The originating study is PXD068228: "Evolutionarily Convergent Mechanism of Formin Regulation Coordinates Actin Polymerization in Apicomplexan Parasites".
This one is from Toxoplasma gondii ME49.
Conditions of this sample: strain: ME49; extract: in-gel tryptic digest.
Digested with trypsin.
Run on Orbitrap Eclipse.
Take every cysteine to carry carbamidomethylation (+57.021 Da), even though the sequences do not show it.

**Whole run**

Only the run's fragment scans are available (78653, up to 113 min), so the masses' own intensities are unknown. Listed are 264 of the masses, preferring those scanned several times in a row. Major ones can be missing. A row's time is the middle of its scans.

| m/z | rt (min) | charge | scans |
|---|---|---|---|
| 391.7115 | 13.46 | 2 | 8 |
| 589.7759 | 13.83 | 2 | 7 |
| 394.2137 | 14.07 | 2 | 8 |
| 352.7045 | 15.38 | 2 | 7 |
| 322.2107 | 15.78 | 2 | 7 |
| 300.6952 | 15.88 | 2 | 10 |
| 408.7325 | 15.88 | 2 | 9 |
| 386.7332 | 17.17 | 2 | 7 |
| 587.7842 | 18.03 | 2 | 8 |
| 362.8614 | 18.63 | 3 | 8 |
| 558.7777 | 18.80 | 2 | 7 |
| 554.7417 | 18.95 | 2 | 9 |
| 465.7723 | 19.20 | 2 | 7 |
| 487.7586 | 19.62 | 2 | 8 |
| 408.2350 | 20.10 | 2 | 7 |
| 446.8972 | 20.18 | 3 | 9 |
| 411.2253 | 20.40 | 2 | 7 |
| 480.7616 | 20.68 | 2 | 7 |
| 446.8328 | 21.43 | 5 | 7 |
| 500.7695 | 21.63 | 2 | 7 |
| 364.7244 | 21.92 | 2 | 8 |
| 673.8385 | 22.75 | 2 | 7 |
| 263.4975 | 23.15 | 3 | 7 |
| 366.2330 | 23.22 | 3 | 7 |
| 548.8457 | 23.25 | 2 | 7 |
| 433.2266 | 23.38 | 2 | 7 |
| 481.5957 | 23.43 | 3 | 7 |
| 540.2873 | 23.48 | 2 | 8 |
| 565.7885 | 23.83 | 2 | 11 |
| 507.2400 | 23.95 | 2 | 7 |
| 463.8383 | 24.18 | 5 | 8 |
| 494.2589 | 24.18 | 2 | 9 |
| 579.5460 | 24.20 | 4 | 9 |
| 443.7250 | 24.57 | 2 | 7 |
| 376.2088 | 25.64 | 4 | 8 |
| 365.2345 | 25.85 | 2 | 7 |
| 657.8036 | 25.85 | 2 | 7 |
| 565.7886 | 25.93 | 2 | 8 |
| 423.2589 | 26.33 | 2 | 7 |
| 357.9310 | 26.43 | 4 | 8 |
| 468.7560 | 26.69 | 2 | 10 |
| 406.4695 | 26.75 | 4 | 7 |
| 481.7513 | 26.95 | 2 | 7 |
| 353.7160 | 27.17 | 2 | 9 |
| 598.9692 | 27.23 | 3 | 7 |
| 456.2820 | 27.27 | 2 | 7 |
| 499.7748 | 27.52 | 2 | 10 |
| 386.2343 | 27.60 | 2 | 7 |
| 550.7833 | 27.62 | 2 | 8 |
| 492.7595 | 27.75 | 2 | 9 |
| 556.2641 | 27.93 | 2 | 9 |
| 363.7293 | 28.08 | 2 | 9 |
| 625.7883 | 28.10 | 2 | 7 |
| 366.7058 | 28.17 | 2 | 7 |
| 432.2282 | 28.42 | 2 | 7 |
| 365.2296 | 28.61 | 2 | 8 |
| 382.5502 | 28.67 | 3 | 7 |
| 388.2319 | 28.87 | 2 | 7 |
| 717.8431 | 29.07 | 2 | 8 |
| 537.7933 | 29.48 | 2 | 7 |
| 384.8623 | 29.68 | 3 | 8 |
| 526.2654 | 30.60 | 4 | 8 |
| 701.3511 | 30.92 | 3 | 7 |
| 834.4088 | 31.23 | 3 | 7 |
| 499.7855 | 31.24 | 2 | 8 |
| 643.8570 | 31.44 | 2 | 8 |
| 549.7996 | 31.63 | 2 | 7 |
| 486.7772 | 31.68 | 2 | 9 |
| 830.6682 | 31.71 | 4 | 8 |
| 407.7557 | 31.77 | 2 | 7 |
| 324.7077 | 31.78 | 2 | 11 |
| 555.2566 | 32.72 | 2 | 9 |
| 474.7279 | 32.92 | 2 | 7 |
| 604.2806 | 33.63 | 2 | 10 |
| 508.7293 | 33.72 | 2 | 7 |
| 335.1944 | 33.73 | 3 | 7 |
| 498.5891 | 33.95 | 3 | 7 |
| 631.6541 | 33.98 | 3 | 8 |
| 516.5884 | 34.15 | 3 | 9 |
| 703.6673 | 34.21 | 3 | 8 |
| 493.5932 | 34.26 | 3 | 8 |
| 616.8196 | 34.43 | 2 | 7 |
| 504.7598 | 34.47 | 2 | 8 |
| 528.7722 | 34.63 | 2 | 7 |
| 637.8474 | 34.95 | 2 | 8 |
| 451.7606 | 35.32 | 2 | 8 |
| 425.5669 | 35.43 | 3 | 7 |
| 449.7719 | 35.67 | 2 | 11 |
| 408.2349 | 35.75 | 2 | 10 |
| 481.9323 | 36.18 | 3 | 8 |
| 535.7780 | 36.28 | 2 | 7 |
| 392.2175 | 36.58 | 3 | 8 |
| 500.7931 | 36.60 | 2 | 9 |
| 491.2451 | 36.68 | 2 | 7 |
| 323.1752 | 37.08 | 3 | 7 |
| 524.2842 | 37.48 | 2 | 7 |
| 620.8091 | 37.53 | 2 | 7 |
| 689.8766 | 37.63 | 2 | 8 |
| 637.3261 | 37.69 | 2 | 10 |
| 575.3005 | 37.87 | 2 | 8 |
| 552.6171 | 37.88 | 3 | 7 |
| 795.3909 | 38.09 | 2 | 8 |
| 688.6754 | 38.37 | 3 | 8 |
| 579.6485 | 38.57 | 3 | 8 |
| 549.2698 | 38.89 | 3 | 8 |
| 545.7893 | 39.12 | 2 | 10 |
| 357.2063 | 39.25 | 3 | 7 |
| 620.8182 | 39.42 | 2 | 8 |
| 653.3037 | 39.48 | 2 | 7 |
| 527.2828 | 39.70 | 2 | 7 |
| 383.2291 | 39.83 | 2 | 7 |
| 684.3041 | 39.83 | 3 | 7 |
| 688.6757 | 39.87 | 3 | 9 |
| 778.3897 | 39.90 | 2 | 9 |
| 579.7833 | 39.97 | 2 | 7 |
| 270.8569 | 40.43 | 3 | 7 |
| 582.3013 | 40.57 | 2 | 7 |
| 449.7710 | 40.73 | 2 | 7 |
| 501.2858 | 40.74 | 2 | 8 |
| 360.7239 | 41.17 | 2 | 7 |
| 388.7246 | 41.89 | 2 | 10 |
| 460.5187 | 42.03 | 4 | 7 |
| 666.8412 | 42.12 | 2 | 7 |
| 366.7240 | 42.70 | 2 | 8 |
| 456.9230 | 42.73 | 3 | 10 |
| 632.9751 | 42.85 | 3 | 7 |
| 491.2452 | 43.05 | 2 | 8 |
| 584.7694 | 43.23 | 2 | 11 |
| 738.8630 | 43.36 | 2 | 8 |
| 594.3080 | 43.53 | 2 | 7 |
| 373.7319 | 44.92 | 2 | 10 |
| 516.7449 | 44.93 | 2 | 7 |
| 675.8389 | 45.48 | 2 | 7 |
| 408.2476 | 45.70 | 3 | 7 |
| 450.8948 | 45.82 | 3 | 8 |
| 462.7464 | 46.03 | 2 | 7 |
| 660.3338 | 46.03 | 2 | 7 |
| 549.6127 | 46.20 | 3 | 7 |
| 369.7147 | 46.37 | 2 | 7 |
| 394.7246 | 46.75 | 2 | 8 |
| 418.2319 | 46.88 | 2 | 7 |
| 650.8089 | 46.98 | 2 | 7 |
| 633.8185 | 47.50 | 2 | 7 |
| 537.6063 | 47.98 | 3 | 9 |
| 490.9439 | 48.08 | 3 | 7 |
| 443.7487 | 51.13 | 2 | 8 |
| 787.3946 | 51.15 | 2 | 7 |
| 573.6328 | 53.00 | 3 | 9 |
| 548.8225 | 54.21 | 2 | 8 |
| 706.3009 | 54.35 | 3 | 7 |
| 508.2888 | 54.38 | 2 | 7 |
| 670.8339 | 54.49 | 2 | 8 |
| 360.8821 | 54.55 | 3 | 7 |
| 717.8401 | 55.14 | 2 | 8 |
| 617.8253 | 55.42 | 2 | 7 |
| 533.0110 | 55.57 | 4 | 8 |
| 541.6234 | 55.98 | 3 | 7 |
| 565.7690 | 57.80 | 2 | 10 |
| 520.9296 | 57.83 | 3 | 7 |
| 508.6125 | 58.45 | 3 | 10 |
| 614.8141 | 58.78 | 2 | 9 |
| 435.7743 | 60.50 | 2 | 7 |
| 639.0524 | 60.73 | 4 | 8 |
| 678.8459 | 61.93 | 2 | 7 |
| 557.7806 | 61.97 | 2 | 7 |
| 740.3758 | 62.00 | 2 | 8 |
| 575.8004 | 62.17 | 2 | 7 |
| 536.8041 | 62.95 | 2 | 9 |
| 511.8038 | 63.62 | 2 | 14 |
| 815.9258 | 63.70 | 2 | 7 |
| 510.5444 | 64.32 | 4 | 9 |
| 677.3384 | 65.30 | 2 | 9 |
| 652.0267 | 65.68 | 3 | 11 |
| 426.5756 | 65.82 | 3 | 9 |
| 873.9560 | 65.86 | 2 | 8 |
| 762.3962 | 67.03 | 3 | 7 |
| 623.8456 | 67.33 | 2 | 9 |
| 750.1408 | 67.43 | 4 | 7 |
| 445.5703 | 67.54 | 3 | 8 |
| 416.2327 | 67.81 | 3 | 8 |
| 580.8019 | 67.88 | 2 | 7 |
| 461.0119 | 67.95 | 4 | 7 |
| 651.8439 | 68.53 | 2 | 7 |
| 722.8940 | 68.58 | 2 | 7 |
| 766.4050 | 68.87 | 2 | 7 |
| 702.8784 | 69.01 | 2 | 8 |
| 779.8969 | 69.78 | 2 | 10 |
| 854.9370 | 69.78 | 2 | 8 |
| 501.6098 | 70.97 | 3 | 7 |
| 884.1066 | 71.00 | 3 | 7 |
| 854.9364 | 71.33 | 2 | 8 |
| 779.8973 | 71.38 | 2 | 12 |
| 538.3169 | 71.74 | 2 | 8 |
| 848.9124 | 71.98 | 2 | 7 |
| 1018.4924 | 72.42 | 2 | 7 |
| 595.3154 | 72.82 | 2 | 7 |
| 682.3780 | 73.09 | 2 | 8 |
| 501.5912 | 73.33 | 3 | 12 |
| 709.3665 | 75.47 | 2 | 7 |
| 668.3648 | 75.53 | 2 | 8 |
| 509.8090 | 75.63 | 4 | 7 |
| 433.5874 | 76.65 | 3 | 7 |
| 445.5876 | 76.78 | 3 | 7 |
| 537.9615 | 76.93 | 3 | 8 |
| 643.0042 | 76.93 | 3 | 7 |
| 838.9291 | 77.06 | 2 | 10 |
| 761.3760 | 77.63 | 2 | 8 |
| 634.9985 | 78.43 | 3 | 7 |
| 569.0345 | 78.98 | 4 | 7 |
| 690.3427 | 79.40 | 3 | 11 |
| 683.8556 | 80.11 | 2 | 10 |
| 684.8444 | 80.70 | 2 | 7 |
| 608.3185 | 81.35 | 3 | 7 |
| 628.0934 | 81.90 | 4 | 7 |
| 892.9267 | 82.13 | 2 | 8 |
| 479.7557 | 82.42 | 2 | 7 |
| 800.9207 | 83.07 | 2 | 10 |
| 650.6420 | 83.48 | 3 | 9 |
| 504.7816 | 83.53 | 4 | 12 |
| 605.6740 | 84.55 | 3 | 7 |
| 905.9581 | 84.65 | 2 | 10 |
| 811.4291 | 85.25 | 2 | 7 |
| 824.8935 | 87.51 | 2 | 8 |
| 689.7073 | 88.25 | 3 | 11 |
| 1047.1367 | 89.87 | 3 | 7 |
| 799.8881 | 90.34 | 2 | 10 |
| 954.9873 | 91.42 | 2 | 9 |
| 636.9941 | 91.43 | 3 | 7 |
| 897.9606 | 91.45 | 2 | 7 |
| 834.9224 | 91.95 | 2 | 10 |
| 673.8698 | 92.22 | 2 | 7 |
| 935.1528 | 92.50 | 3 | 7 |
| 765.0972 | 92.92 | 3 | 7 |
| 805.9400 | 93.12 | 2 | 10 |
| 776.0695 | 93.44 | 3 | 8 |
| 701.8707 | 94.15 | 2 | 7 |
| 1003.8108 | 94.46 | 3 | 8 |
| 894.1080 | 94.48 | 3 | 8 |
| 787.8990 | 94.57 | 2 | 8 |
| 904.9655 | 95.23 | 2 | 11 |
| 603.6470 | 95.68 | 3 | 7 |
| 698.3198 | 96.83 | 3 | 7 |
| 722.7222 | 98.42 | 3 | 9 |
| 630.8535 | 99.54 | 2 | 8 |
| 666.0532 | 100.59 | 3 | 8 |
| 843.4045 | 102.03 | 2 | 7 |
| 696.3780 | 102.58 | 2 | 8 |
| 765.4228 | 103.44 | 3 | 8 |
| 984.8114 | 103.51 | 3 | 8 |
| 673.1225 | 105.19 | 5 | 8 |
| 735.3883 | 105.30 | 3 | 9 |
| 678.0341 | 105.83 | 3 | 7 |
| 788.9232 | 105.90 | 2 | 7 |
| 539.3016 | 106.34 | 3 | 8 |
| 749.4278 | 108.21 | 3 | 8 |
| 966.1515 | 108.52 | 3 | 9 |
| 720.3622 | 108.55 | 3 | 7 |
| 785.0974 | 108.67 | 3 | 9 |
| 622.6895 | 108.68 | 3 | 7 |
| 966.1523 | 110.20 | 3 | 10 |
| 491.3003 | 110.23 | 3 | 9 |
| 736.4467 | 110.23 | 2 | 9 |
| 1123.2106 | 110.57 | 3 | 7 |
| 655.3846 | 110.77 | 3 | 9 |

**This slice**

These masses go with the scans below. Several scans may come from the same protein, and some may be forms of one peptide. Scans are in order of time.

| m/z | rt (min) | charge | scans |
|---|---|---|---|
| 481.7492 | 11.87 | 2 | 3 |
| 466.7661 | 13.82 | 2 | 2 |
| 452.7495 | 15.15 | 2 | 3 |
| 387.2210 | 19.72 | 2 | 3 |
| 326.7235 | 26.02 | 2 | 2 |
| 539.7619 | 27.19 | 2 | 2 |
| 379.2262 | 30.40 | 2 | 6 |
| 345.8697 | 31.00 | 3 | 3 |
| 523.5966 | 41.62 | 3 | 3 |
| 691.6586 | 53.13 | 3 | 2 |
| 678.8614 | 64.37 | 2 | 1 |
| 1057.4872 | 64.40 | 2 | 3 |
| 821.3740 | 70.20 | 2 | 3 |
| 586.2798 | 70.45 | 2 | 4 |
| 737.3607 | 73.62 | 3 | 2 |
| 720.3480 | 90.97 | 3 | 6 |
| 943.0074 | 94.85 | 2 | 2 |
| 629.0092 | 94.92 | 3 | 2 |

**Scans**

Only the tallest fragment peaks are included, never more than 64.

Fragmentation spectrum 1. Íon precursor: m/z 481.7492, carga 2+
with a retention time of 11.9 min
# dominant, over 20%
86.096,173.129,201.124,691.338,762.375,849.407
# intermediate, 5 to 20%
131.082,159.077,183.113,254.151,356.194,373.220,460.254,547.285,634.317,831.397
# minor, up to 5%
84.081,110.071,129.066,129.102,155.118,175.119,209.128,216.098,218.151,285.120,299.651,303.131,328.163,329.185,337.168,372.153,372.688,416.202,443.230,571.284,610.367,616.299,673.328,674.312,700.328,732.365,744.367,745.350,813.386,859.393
Potential peptides:
1. ISAGSSSPTR, probability 0.99
From: Reticulon-like protein (TGME49_226430, S8F0X6)
Assignments:
86.096  immonium L/I
129.066  internal-AG
131.082  internal-SA-CO
159.077  internal-SA
173.129  a2
175.119  y1
183.113  b2-H2O
201.124  b2
216.098  internal-SAG
254.151  b3-H2O
303.131  internal-SAGS
329.185  b4
337.168  y7-H2O++
356.194  y3-NH3
372.688  y8-H2O++
373.220  y3
416.202  y9-H2O++
443.230  y4-NH3
460.254  y4
547.285  y5
634.317  y6
673.328  y7-H2O
674.312  y7-NH3
691.338  y7
744.367  y8-H2O
745.350  y8-NH3
762.375  y8
831.397  y9-H2O
849.407  y9

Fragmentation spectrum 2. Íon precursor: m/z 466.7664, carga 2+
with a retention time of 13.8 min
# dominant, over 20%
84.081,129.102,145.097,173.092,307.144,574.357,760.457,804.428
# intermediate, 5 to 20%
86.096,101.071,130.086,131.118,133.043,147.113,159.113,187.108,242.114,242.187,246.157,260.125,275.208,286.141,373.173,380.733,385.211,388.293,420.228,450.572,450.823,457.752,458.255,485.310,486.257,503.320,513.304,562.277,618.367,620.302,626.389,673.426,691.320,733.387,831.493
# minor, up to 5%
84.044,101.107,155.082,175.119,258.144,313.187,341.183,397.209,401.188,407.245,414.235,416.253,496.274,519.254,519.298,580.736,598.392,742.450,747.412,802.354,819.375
Potential peptides:
1. KGEVVICK, probability 0.99
From: Nuclease and tudor domain-containing protein (SND1, A0A125YS68)
Assignments:
84.044  immonium E-H2O
84.081  immonium K-NH3
86.096  immonium L/I
101.107  a1
129.102  y1-H2O
130.086  y1-NH3
133.043  immonium C(cam)
147.113  y1
286.141  internal-GEV
307.144  y2
385.211  internal-GEVV
397.209  b4-NH3
414.235  b4
420.228  y3
458.255  prec-NH3++
485.310  a5
496.274  b5-NH3
513.304  b5
519.298  y4
598.392  a6
618.367  y5
626.389  b6
747.412  y6
804.428  y7
Probable second peptide in the scan: TASVADIKK (2+), giving b2 173.092, b3 260.125, y2 275.208, y3 388.293, y4 503.320, y5 574.357, y6 673.426, y7 760.457, y8 831.493

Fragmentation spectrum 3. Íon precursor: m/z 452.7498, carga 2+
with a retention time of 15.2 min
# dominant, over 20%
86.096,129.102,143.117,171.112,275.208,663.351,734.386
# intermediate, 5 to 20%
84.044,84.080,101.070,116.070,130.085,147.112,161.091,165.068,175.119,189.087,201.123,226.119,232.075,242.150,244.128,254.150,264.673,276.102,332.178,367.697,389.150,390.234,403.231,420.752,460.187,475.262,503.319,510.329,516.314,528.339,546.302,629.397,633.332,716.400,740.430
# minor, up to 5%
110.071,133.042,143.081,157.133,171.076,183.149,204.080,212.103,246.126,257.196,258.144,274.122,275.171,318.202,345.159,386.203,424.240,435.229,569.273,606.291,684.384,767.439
Potential peptides:
1. GLACLDKK, probability 0.98
From: Nuclease and tudor domain-containing protein (SND1, A0A125YS68)
Assignments:
84.080  immonium K-NH3
86.096  immonium L/I
129.102  y1-H2O
130.085  y1-NH3
133.042  immonium C(cam)
143.117  a2
147.112  y1
171.112  b2
204.080  internal-AC-CO
232.075  internal-AC
242.150  b3
244.128  internal-DK
246.126  internal-CL-CO
257.196  y2-H2O
274.122  internal-CL
275.208  y2
332.178  y5++
345.159  internal-LAC
367.697  y6++
389.150  internal-CLD
390.234  y3
424.240  y7++
460.187  internal-ACLD
503.319  y4
663.351  y5
734.386  y6

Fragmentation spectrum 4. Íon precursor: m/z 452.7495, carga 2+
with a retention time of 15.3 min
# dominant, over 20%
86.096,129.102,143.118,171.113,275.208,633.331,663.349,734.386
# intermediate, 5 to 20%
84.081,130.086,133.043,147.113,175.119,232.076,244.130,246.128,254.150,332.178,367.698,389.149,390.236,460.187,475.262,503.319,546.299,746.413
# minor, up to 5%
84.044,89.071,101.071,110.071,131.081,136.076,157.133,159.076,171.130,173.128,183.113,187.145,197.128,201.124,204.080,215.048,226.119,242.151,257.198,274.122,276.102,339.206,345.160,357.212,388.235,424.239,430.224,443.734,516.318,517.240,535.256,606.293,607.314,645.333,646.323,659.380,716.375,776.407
The same precursor as scan 3 and at about the same time. The peaks in common include scan 3's y2, y3, y4, y5, y5++, y6, y6++ and y7++.
Potential peptides:
1. GLACLDKK, probability 0.99
From: Nuclease and tudor domain-containing protein (SND1, A0A125YS68)
Assignments:
84.081  immonium K-NH3
86.096  immonium L/I
129.102  y1-H2O
130.086  y1-NH3
133.043  immonium C(cam)
143.118  a2
147.113  y1
171.113  b2
204.080  internal-AC-CO
232.076  internal-AC
242.151  b3
244.130  internal-DK
246.128  internal-CL-CO
257.198  y2-H2O
274.122  internal-CL
275.208  y2
332.178  y5++
345.160  internal-LAC
357.212  internal-LDK
367.698  y6++
389.149  internal-CLD
390.236  y3
424.239  y7++
460.187  internal-ACLD
503.319  y4
645.333  y5-H2O
646.323  y5-NH3
663.349  y5
716.375  y6-H2O
734.386  y6

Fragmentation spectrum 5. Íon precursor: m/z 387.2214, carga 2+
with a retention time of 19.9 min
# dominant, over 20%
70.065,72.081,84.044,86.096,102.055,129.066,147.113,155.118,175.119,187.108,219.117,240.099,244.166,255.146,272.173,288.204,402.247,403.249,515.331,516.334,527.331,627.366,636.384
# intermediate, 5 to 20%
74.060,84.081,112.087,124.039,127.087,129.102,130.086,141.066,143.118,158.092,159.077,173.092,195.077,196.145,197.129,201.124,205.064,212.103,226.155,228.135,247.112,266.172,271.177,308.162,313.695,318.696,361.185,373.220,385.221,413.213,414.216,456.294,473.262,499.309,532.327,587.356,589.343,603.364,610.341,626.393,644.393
Potential peptides:
1. M[+15.9949]VAAIPR, probability 0.99
From: Reticulon-like protein (TGME49_226430, S8F0X6)
Assignments:
70.065  immonium P
72.081  immonium V
86.096  immonium L/I
112.087  immonium R-NH3
158.092  y1-NH3
175.119  y1
219.117  a2
247.112  b2
255.146  y2-NH3
272.173  y2
456.294  y4
527.331  y5
626.393  y6

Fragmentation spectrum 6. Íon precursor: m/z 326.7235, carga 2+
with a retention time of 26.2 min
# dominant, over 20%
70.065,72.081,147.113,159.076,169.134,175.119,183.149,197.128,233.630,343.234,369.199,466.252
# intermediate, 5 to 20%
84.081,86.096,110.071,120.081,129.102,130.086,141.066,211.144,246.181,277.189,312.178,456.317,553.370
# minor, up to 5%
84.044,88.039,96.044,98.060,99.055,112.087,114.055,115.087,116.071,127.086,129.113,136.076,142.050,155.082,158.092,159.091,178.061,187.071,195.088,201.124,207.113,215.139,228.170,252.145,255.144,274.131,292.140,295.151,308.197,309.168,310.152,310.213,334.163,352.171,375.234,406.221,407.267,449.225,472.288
Potential peptides: not identified

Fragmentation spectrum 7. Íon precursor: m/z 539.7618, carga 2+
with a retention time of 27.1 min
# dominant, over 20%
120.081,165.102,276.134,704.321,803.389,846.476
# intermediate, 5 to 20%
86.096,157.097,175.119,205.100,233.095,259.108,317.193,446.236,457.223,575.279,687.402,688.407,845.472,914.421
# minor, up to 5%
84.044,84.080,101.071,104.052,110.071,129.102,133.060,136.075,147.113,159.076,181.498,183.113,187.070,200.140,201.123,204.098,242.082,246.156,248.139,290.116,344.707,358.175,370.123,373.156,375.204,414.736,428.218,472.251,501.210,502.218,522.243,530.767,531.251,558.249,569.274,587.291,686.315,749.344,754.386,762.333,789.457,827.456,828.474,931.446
Potential peptides:
1. FQVEEEAAR, probability 0.99
From: Nuclease and tudor domain-containing protein (SND1, A0A125YS68)
Assignments:
84.044  immonium E-H2O
101.071  immonium Q
120.081  immonium F
175.119  y1
246.156  y2
248.139  a2
259.108  b2-NH3
276.134  b2
317.193  y3
358.175  b3-NH3
375.204  b3
446.236  y4
457.223  y8-H2O++
531.251  prec-NH3++
558.249  y5-NH3
575.279  y5
686.315  y6-H2O
704.321  y6
762.333  b6
803.389  y7
914.421  y8-NH3
931.446  y8

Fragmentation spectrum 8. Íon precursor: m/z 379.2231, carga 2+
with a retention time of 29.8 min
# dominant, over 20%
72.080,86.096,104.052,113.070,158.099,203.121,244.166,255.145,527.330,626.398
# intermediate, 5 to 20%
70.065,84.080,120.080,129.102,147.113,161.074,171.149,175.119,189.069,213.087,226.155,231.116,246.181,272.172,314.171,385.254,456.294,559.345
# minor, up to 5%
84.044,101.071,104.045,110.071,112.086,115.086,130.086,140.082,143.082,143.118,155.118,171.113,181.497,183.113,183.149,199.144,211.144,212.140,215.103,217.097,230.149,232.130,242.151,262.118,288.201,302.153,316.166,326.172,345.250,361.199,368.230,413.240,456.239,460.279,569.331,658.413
Compared with scan 5, the neutral mass is about 16.00 Da lighter. The peaks in common include scan 5's y1, y2, y4, y5 and y6. Shifted by that mass: that scan's b2 to 231.116.
Potential peptides:
1. MVAAIPR, probability 0.99
From: Reticulon-like protein (TGME49_226430, S8F0X6)
Assignments:
70.065  immonium P
72.080  immonium V
86.096  immonium L/I
104.052  immonium M
112.086  immonium R-NH3
115.086  internal-AA-CO
143.082  internal-AA
143.118  internal-VA-CO
171.113  internal-VA
175.119  y1
183.149  internal-IP-CO
203.121  a2
211.144  internal-IP
231.116  b2
242.151  internal-VAA
255.145  y2-NH3
272.172  y2
302.153  b3
368.230  y3-NH3
385.254  y3
456.294  y4
527.330  y5
626.398  y6

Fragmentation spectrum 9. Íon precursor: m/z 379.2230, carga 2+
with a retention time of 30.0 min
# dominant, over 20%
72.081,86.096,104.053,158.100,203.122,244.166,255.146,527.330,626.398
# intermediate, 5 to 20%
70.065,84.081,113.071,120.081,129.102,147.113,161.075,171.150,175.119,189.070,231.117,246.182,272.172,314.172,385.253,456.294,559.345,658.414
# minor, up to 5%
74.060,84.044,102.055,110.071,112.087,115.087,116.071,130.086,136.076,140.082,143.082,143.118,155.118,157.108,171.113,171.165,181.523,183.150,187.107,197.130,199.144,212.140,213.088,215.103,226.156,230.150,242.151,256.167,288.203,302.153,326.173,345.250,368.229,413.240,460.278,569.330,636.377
Same precursor as scan 8 and at about the same time. Recurring here: scan 8's b2, b3, y1, y2, y3, y4, y5 and y6.
Potential peptides:
1. MVAAIPR, probability 0.99
From: Reticulon-like protein (TGME49_226430, S8F0X6)
Assignments:
70.065  immonium P
72.081  immonium V
86.096  immonium L/I
104.053  immonium M
112.087  immonium R-NH3
115.087  internal-AA-CO
143.082  internal-AA
143.118  internal-VA-CO
157.108  y1-H2O
171.113  internal-VA
175.119  y1
203.122  a2
231.117  b2
242.151  internal-VAA
255.146  y2-NH3
256.167  internal-AAI
272.172  y2
302.153  b3
368.229  y3-NH3
385.253  y3
456.294  y4
527.330  y5
626.398  y6

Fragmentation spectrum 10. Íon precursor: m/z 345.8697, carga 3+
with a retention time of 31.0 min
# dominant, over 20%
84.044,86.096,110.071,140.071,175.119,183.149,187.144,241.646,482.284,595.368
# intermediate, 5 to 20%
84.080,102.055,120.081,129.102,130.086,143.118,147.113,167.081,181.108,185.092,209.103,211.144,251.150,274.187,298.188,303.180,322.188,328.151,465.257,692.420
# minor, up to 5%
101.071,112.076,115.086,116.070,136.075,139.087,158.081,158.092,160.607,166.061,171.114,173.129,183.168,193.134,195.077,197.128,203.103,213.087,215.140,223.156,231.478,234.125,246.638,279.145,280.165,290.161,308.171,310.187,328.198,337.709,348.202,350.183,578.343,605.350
Potential peptides:
1. ETLPLHAVR, probability 0.99
From: Nuclease and tudor domain-containing protein (SND1, A0A125YS68)
Assignments:
84.044  immonium E-H2O
86.096  immonium L/I
102.055  a1
110.071  immonium H
143.118  internal-AV-CO
158.092  y1-NH3
171.114  internal-AV
175.119  y1
181.108  internal-HA-CO
183.149  internal-LP-CO
187.144  internal-TL-CO
197.128  internal-TL-H2O
203.103  a2
209.103  internal-HA
211.144  internal-LP
213.087  b2-H2O
215.140  internal-TL
223.156  internal-LH-CO
231.478  y6+++
241.646  y4++
251.150  internal-LH
274.187  y2
298.188  y5++
308.171  internal-HAV
322.188  internal-LHA
328.198  y3-NH3
348.202  internal-PLH
465.257  y4-NH3
482.284  y4
578.343  y5-NH3
595.368  y5
692.420  y6

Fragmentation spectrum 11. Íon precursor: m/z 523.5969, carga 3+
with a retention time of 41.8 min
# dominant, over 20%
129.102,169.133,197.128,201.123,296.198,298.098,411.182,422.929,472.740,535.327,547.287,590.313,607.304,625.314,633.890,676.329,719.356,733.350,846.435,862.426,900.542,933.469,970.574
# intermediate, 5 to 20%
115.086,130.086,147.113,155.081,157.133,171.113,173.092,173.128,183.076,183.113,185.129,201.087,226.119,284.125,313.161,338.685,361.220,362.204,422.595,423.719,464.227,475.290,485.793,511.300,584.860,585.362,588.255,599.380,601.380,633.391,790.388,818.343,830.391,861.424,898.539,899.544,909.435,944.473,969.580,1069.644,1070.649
Potential peptides:
1. HCILTPQEDLGTGK, probability 0.99
From: Nuclease and tudor domain-containing protein (SND1, A0A125YS68)
Assignments:
129.102  y1-H2O
130.086  y1-NH3
147.113  y1
173.092  y4-NH3++
298.098  b2
313.161  b5++
362.204  y4
411.182  b3
464.227  y9-NH3++
472.740  y9++
475.290  y5
590.313  y6
607.304  b5-H2O
625.314  b5
719.356  y7
830.391  y8-NH3
944.473  y9
Probable second peptide in the scan: LSLGEADVSR (2+), giving b2 201.123, y3 361.220, y5 547.287, y6 676.329, y7 733.350, y8 846.435, y9 933.469

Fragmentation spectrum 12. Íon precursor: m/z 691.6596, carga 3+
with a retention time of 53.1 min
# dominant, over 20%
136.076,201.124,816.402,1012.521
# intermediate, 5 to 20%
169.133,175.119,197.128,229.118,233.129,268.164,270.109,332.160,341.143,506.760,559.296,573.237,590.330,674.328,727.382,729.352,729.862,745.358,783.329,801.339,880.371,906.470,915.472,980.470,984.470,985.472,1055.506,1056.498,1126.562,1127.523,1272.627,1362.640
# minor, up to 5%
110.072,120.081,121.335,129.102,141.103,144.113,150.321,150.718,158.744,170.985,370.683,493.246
Potential peptides:
1. DLGADTGGNPYPVAADQQQR, probability 0.90
From: Transmembrane protein (TGME49_310210, A0A125YJ13)
Assignments:
136.076  immonium Y
169.133  internal-PV-CO
175.119  y1
197.128  internal-PV
201.124  a2
229.118  b2
268.164  internal-PVA
506.760  y9++
559.296  y4
674.328  y5
745.358  y6
783.329  b9-H2O
801.339  b9
816.402  y7
880.371  b10-H2O
915.472  y8
1012.521  y9
1272.627  y11
Probable second peptide in the scan: DPGACLPYAAAPCHASASVR (3+), giving b3 270.109, y6 590.330, y7 727.382, y9 984.470, y10 1055.506

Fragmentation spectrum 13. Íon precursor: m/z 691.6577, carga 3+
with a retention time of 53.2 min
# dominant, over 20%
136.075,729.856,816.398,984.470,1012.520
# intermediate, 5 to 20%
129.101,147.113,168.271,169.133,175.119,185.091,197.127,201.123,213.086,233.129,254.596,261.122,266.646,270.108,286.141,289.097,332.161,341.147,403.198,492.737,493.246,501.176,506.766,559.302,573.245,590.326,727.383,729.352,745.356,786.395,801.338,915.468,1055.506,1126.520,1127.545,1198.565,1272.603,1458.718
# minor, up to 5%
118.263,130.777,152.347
Same precursor as scan 12 and at about the same time. Shared peaks include that scan's b9, y1, y4, y6, y7, y8, y9 and y9++.
Potential peptides:
1. DLGADTGGNPYPVAADQQQR, probability 0.90
From: Transmembrane protein (TGME49_310210, A0A125YJ13)
Assignments:
136.075  immonium Y
175.119  y1
201.123  a2
233.129  internal-PY-CO
261.122  internal-PY
286.141  b3
506.766  y9++
559.302  y4
573.245  b6
745.356  y6
801.338  b9
816.398  y7
915.468  y8
1012.520  y9
Probable second peptide in the scan: DPGACLPYAAAPCHASASVR (3+), giving b2 213.086, b3 270.108, b4 341.147, b5 501.176, y6 590.326, y7 727.383, y9 984.470, y10 1055.506

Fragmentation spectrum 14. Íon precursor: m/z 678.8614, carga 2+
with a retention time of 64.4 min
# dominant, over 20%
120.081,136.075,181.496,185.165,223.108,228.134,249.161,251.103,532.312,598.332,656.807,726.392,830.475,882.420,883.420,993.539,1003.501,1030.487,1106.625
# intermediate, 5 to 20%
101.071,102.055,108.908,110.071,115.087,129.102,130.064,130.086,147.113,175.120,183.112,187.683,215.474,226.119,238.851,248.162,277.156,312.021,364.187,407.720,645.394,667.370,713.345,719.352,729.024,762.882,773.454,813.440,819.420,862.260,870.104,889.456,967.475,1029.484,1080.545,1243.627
Potential peptides:
1. SYLYGQLANVTK, probability 0.99
From: Transmembrane protein (TGME49_310210, A0A125YJ13)
Assignments:
101.071  immonium Q
129.102  y1-H2O
130.086  y1-NH3
136.075  immonium Y
147.113  y1
223.108  a2
248.162  y2
249.161  internal-YL-CO
251.103  b2
277.156  internal-YL
364.187  b3
532.312  y5
645.394  y6
773.454  y7
813.440  y8-NH3
830.475  y8
993.539  y9
1106.625  y10

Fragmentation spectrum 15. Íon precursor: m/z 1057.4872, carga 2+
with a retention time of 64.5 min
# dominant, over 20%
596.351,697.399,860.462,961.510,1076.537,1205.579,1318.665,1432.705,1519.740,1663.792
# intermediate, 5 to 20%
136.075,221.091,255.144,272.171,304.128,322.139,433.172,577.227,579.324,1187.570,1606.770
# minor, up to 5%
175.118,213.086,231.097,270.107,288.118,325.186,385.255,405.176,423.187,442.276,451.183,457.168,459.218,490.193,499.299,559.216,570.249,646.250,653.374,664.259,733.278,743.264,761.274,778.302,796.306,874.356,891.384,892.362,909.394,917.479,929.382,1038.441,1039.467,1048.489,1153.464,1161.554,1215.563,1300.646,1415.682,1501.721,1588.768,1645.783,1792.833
Potential peptides:
1. YGTEGSSNLEDTYTPGGLPR, probability 0.99
From: Nuclease and tudor domain-containing protein (SND1, A0A125YS68)
Assignments:
136.075  immonium Y
175.118  y1
213.086  internal-TE-H2O
221.091  b2
231.097  internal-TE
255.144  y2-NH3
270.107  internal-GTE-H2O
272.171  y2
288.118  internal-GTE
304.128  b3-H2O
322.139  b3
325.186  internal-PGGL
385.255  y3
423.187  a4
433.172  b4-H2O
442.276  y4
451.183  b4
490.193  b5-H2O
499.299  y5
577.227  b6-H2O
579.324  y6-NH3
596.351  y6
664.259  b7-H2O
697.399  y7
778.302  b8-H2O
796.306  b8
860.462  y8
891.384  b9-H2O
892.362  b9-NH3
909.394  b9
961.510  y9
1038.441  b10
1048.489  prec-H2O++
1076.537  y10
1153.464  b11
1187.570  y11-H2O
1205.579  y11
1300.646  y12-H2O
1318.665  y12
1415.682  y13-NH3
1432.705  y13
1501.721  y14-H2O
1519.740  y14
1588.768  y15-H2O
1606.770  y15
1645.783  y16-H2O
1663.792  y16
1792.833  y17

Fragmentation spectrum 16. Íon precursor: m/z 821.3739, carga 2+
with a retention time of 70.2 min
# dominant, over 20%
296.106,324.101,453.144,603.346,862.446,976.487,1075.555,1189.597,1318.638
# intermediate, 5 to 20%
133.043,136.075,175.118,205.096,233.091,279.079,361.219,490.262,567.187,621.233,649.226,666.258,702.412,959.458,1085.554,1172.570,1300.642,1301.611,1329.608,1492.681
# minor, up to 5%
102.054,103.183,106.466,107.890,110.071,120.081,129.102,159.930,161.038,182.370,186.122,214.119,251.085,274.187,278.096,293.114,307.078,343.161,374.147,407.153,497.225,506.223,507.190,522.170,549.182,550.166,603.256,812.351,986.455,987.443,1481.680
Potential peptides:
1. CYENVNCVLESVR, probability 0.99
From: Reticulon-like protein (TGME49_226430, S8F0X6)
Assignments:
102.054  immonium E
133.043  a1
136.075  immonium Y
175.118  y1
186.122  internal-NV-CO
214.119  internal-NV
274.187  y2
293.114  internal-YE
296.106  a2
324.101  b2
343.161  internal-ENV
361.219  y3
374.147  internal-VNC
407.153  internal-YEN
453.144  b3
490.262  y4
506.223  internal-YENV
567.187  b4
603.346  y5
649.226  b5-NH3
666.258  b5
702.412  y6
862.446  y7
959.458  y8-NH3
976.487  y8
1075.555  y9
1172.570  y10-NH3
1189.597  y10
1300.642  y11-H2O
1301.611  y11-NH3
1318.638  y11

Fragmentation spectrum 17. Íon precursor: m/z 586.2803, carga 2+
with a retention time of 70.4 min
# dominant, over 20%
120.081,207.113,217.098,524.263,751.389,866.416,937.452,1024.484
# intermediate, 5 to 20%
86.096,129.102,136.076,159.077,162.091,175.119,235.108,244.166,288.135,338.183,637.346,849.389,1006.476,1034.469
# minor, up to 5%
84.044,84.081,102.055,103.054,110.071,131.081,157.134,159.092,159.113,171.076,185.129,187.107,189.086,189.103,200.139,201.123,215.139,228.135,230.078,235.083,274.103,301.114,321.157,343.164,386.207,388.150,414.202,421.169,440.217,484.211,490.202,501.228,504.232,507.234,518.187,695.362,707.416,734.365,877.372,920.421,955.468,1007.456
Potential peptides:
1. FSADNLWYR, probability 0.99
From: Nuclease and tudor domain-containing protein (SND1, A0A125YS68)
Assignments:
86.096  immonium L/I
120.081  immonium F
131.081  internal-SA-CO
136.076  immonium Y
159.077  internal-SA
159.092  immonium W
175.119  y1
200.139  internal-NL-CO
207.113  a2
217.098  b2-H2O
228.135  internal-NL
230.078  internal-DN
235.108  b2
274.103  internal-SAD
288.135  b3-H2O
301.114  internal-ADN
321.157  y2-NH3
338.183  y2
343.164  internal-DNL
414.202  internal-ADNL
421.169  b4
504.232  y8-NH3++
507.234  y3-NH3
518.187  b5-NH3
524.263  y3
637.346  y4
734.365  y5-NH3
751.389  y5
849.389  y6-NH3
866.416  y6
920.421  y7-NH3
937.452  y7
1006.476  y8-H2O
1007.456  y8-NH3
1024.484  y8

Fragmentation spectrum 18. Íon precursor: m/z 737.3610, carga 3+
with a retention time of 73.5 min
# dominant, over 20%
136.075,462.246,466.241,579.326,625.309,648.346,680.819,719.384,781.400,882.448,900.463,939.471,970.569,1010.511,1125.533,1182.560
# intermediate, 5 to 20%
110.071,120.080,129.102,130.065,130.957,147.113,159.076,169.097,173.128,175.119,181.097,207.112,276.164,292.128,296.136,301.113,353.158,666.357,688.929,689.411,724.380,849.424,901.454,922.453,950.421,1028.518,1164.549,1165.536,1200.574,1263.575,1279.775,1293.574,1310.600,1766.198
Potential peptides:
1. SAHGLLSAYQGDAGTGVYWTR, probability 0.99
From: Transmembrane protein (TGME49_310210, A0A125YJ13)
Assignments:
110.071  immonium H
136.075  immonium Y
159.076  b2
175.119  y1
276.164  y2
292.128  internal-YQ
296.136  b3
301.113  internal-QGD
353.158  b4
462.246  y3
466.241  b5
579.326  b6
625.309  y4
648.346  b7-H2O
666.357  b7
719.384  b8-H2O
724.380  y5
781.400  y6
882.448  y7
900.463  b9
939.471  y8
1010.511  y9
1028.518  b10
1125.533  y10
1164.549  y11-H2O
1165.536  y11-NH3
1182.560  y11
1200.574  b12
1293.574  y12-NH3

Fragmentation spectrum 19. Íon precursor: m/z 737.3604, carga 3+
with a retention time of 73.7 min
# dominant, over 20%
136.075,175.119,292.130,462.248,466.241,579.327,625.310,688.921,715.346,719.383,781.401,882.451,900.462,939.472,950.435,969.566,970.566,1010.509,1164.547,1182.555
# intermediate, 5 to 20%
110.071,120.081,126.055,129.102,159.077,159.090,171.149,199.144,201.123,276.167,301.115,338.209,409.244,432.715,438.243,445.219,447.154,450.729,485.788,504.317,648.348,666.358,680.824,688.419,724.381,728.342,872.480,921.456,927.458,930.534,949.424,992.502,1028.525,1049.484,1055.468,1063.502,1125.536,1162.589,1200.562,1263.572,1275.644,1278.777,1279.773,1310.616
The same precursor as scan 18 and at about the same time. Shared peaks include scan 18's y4, y5, y6, y7, y8, y9, y10 and y11.
Potential peptides:
1. SAHGLLSAYQGDAGTGVYWTR, probability 0.99
From: Transmembrane protein (TGME49_310210, A0A125YJ13)
Assignments:
110.071  immonium H
136.075  immonium Y
159.077  b2
159.090  immonium W
175.119  y1
201.123  internal-LS
276.167  y2
292.130  internal-YQ
301.115  internal-QGD
445.219  y3-NH3
450.729  b9++
462.248  y3
466.241  b5
579.327  b6
625.310  y4
648.348  b7-H2O
666.358  b7
715.346  b15++
719.383  b8-H2O
724.381  y5
728.342  y13-H2O++
781.401  y6
882.451  y7
900.462  b9
921.456  y8-H2O
939.472  y8
992.502  y9-H2O
1010.509  y9
1028.525  b10
1125.536  y10
1164.547  y11-H2O
1182.555  y11
1200.562  b12
1310.616  y12

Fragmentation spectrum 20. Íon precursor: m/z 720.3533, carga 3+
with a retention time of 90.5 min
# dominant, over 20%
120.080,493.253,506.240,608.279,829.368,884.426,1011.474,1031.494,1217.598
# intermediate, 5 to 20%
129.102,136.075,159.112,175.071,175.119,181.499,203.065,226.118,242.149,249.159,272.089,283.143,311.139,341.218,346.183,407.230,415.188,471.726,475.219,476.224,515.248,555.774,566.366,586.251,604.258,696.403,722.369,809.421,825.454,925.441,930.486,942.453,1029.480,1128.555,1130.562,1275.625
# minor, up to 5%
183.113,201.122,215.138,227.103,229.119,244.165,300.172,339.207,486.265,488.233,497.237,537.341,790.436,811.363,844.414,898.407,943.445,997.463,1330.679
Potential peptides:
1. DSSGKEPQISVFYIDFGNR, probability 0.99
From: Nuclease and tudor domain-containing protein (SND1, A0A125YS68)
Assignments:
120.080  immonium F
136.075  immonium Y
175.071  a2
175.119  y1
183.113  internal-IS-H2O
201.122  internal-IS
203.065  b2
226.118  internal-PQ
227.103  internal-EP
229.119  internal-ID
242.149  internal-QI
272.089  b3-H2O
283.143  internal-FY-CO
311.139  internal-FY
346.183  y3
415.188  b8++
471.726  b9++
475.219  b5
476.224  y4-NH3
493.253  y4
497.237  internal-SVFY
506.240  b10-H2O++
515.248  b10++
555.774  b11-H2O++
586.251  b6-H2O
604.258  b6
608.279  y5
811.363  b8-H2O
829.368  b8
884.426  y7
942.453  b9
1011.474  b10-H2O
1029.480  b10
1031.494  y8
1128.555  b11
1130.562  y9
1217.598  y10
1275.625  b12
1330.679  y11

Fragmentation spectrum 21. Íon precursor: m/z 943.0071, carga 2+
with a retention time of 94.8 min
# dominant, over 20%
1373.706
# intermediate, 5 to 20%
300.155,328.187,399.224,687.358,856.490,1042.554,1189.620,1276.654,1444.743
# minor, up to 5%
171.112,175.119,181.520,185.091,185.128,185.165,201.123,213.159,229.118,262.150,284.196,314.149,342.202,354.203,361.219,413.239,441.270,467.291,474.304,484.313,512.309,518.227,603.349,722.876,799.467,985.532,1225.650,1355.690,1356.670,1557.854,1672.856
Potential peptides:
1. VLDLAPSFGEGPVEIVSR, probability 0.99
From: Reticulon-like protein (TGME49_226430, S8F0X6)
Assignments:
175.119  y1
185.091  internal-PS
185.128  internal-LA
185.165  a2
201.123  internal-LD-CO
213.159  b2
229.118  internal-LD
262.150  y2
300.155  internal-DLA
328.187  b3
342.202  internal-LDL
361.219  y3
413.239  internal-LDLA
441.270  b4
474.304  y4
484.313  a5
512.309  b5
518.227  internal-PSFGE
603.349  y5
687.358  y13++
722.876  y14++
799.467  y7
856.490  y8
985.532  y9
1042.554  y10
1189.620  y11
1276.654  y12
1355.690  y13-H2O
1356.670  y13-NH3
1373.706  y13
1444.743  y14
1672.856  y16

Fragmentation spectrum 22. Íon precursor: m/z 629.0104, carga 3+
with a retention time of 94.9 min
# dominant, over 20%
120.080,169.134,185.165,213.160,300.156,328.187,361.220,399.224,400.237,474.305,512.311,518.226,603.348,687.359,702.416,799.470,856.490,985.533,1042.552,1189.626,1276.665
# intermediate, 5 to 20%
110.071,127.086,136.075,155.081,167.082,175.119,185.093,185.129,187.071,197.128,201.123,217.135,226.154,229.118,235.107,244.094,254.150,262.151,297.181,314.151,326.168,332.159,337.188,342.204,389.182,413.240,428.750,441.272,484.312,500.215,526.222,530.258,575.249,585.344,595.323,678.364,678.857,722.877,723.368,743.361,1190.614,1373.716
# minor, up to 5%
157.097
Same neutral mass as scan 21, in a different charge state and at about the same time. The peaks in common include that scan's y8, y9, y10, y11, y12, y13, y13++ and y14++.
Potential peptides:
1. VLDLAPSFGEGPVEIVSR, probability 0.99
From: Reticulon-like protein (TGME49_226430, S8F0X6)
Assignments:
120.080  immonium F
127.086  internal-GP-CO
155.081  internal-GP
157.097  internal-PS-CO
167.082  internal-PS-H2O
169.134  internal-PV-CO
175.119  y1
185.093  internal-PS
185.129  internal-LA
185.165  a2
187.071  internal-GE
197.128  internal-PV
201.123  internal-LD-CO
213.160  b2
229.118  internal-LD
235.107  internal-SF
244.094  internal-GEG
254.150  internal-GPV
262.151  y2
300.156  internal-DLA
314.151  internal-PSF-H2O
328.187  b3
332.159  internal-PSF
342.204  internal-LDL
361.220  y3
389.182  internal-PSFG
400.237  y7++
413.240  internal-LDLA
428.750  y8++
441.272  b4
474.305  y4
484.312  a5
512.311  b5
518.226  internal-PSFGE
575.249  internal-PSFGEG
603.348  y5
687.359  y13++
702.416  y6
722.877  y14++
799.470  y7
856.490  y8
985.533  y9
1042.552  y10
1189.626  y11
1276.665  y12
1373.716  y13

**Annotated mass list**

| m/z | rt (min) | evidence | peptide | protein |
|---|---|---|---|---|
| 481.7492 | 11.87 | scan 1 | ISAGSSSPTR | Reticulon-like protein (S8F0X6) |
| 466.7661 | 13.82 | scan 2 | KGEVVICK | SND1 |
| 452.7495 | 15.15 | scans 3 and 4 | GLACLDKK | SND1 |
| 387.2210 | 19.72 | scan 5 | M[+15.9949]VAAIPR | Reticulon-like protein (S8F0X6) |
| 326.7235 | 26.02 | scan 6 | unknown | - |
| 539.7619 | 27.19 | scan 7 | FQVEEEAAR | SND1 |
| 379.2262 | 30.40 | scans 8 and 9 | MVAAIPR | Reticulon-like protein (S8F0X6) |
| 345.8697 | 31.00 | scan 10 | ETLPLHAVR | SND1 |
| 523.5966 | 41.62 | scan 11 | HCILTPQEDLGTGK | SND1 |
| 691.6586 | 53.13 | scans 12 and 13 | DLGADTGGNPYPVAADQQQR | Transmembrane protein (A0A125YJ13) |
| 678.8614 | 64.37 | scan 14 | SYLYGQLANVTK | Transmembrane protein (A0A125YJ13) |
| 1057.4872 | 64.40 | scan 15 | YGTEGSSNLEDTYTPGGLPR | SND1 |
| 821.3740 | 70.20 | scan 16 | CYENVNCVLESVR | Reticulon-like protein (S8F0X6) |
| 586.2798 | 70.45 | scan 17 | FSADNLWYR | SND1 |
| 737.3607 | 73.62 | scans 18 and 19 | SAHGLLSAYQGDAGTGVYWTR | Transmembrane protein (A0A125YJ13) |
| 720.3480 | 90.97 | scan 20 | DSSGKEPQISVFYIDFGNR | SND1 |
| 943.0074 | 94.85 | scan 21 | VLDLAPSFGEGPVEIVSR | Reticulon-like protein (S8F0X6) |
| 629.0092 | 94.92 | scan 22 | VLDLAPSFGEGPVEIVSR | Reticulon-like protein (S8F0X6) |

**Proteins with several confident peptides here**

- Scans 1, 5, 8, 9, 16, 21 and 22: 4 peptides of Reticulon-like protein (TGME49_226430, S8F0X6). These scans cover residues 4-13, 72-89, 99-111 and 184-190 of its 196 residues.
- Scans 2, 3, 4, 7, 10, 11, 15, 17 and 20: 8 peptides of Nuclease and tudor domain-containing protein (SND1, A0A125YS68). These scans cover residues 731-767, 774-801, 861-874, 887-894 and 903-911 of its 941 residues.
- Scans 12, 13, 14, 18 and 19: 3 peptides of Transmembrane protein (TGME49_310210, A0A125YJ13). These scans cover residues 75-86 and 742-782 of its 788 residues.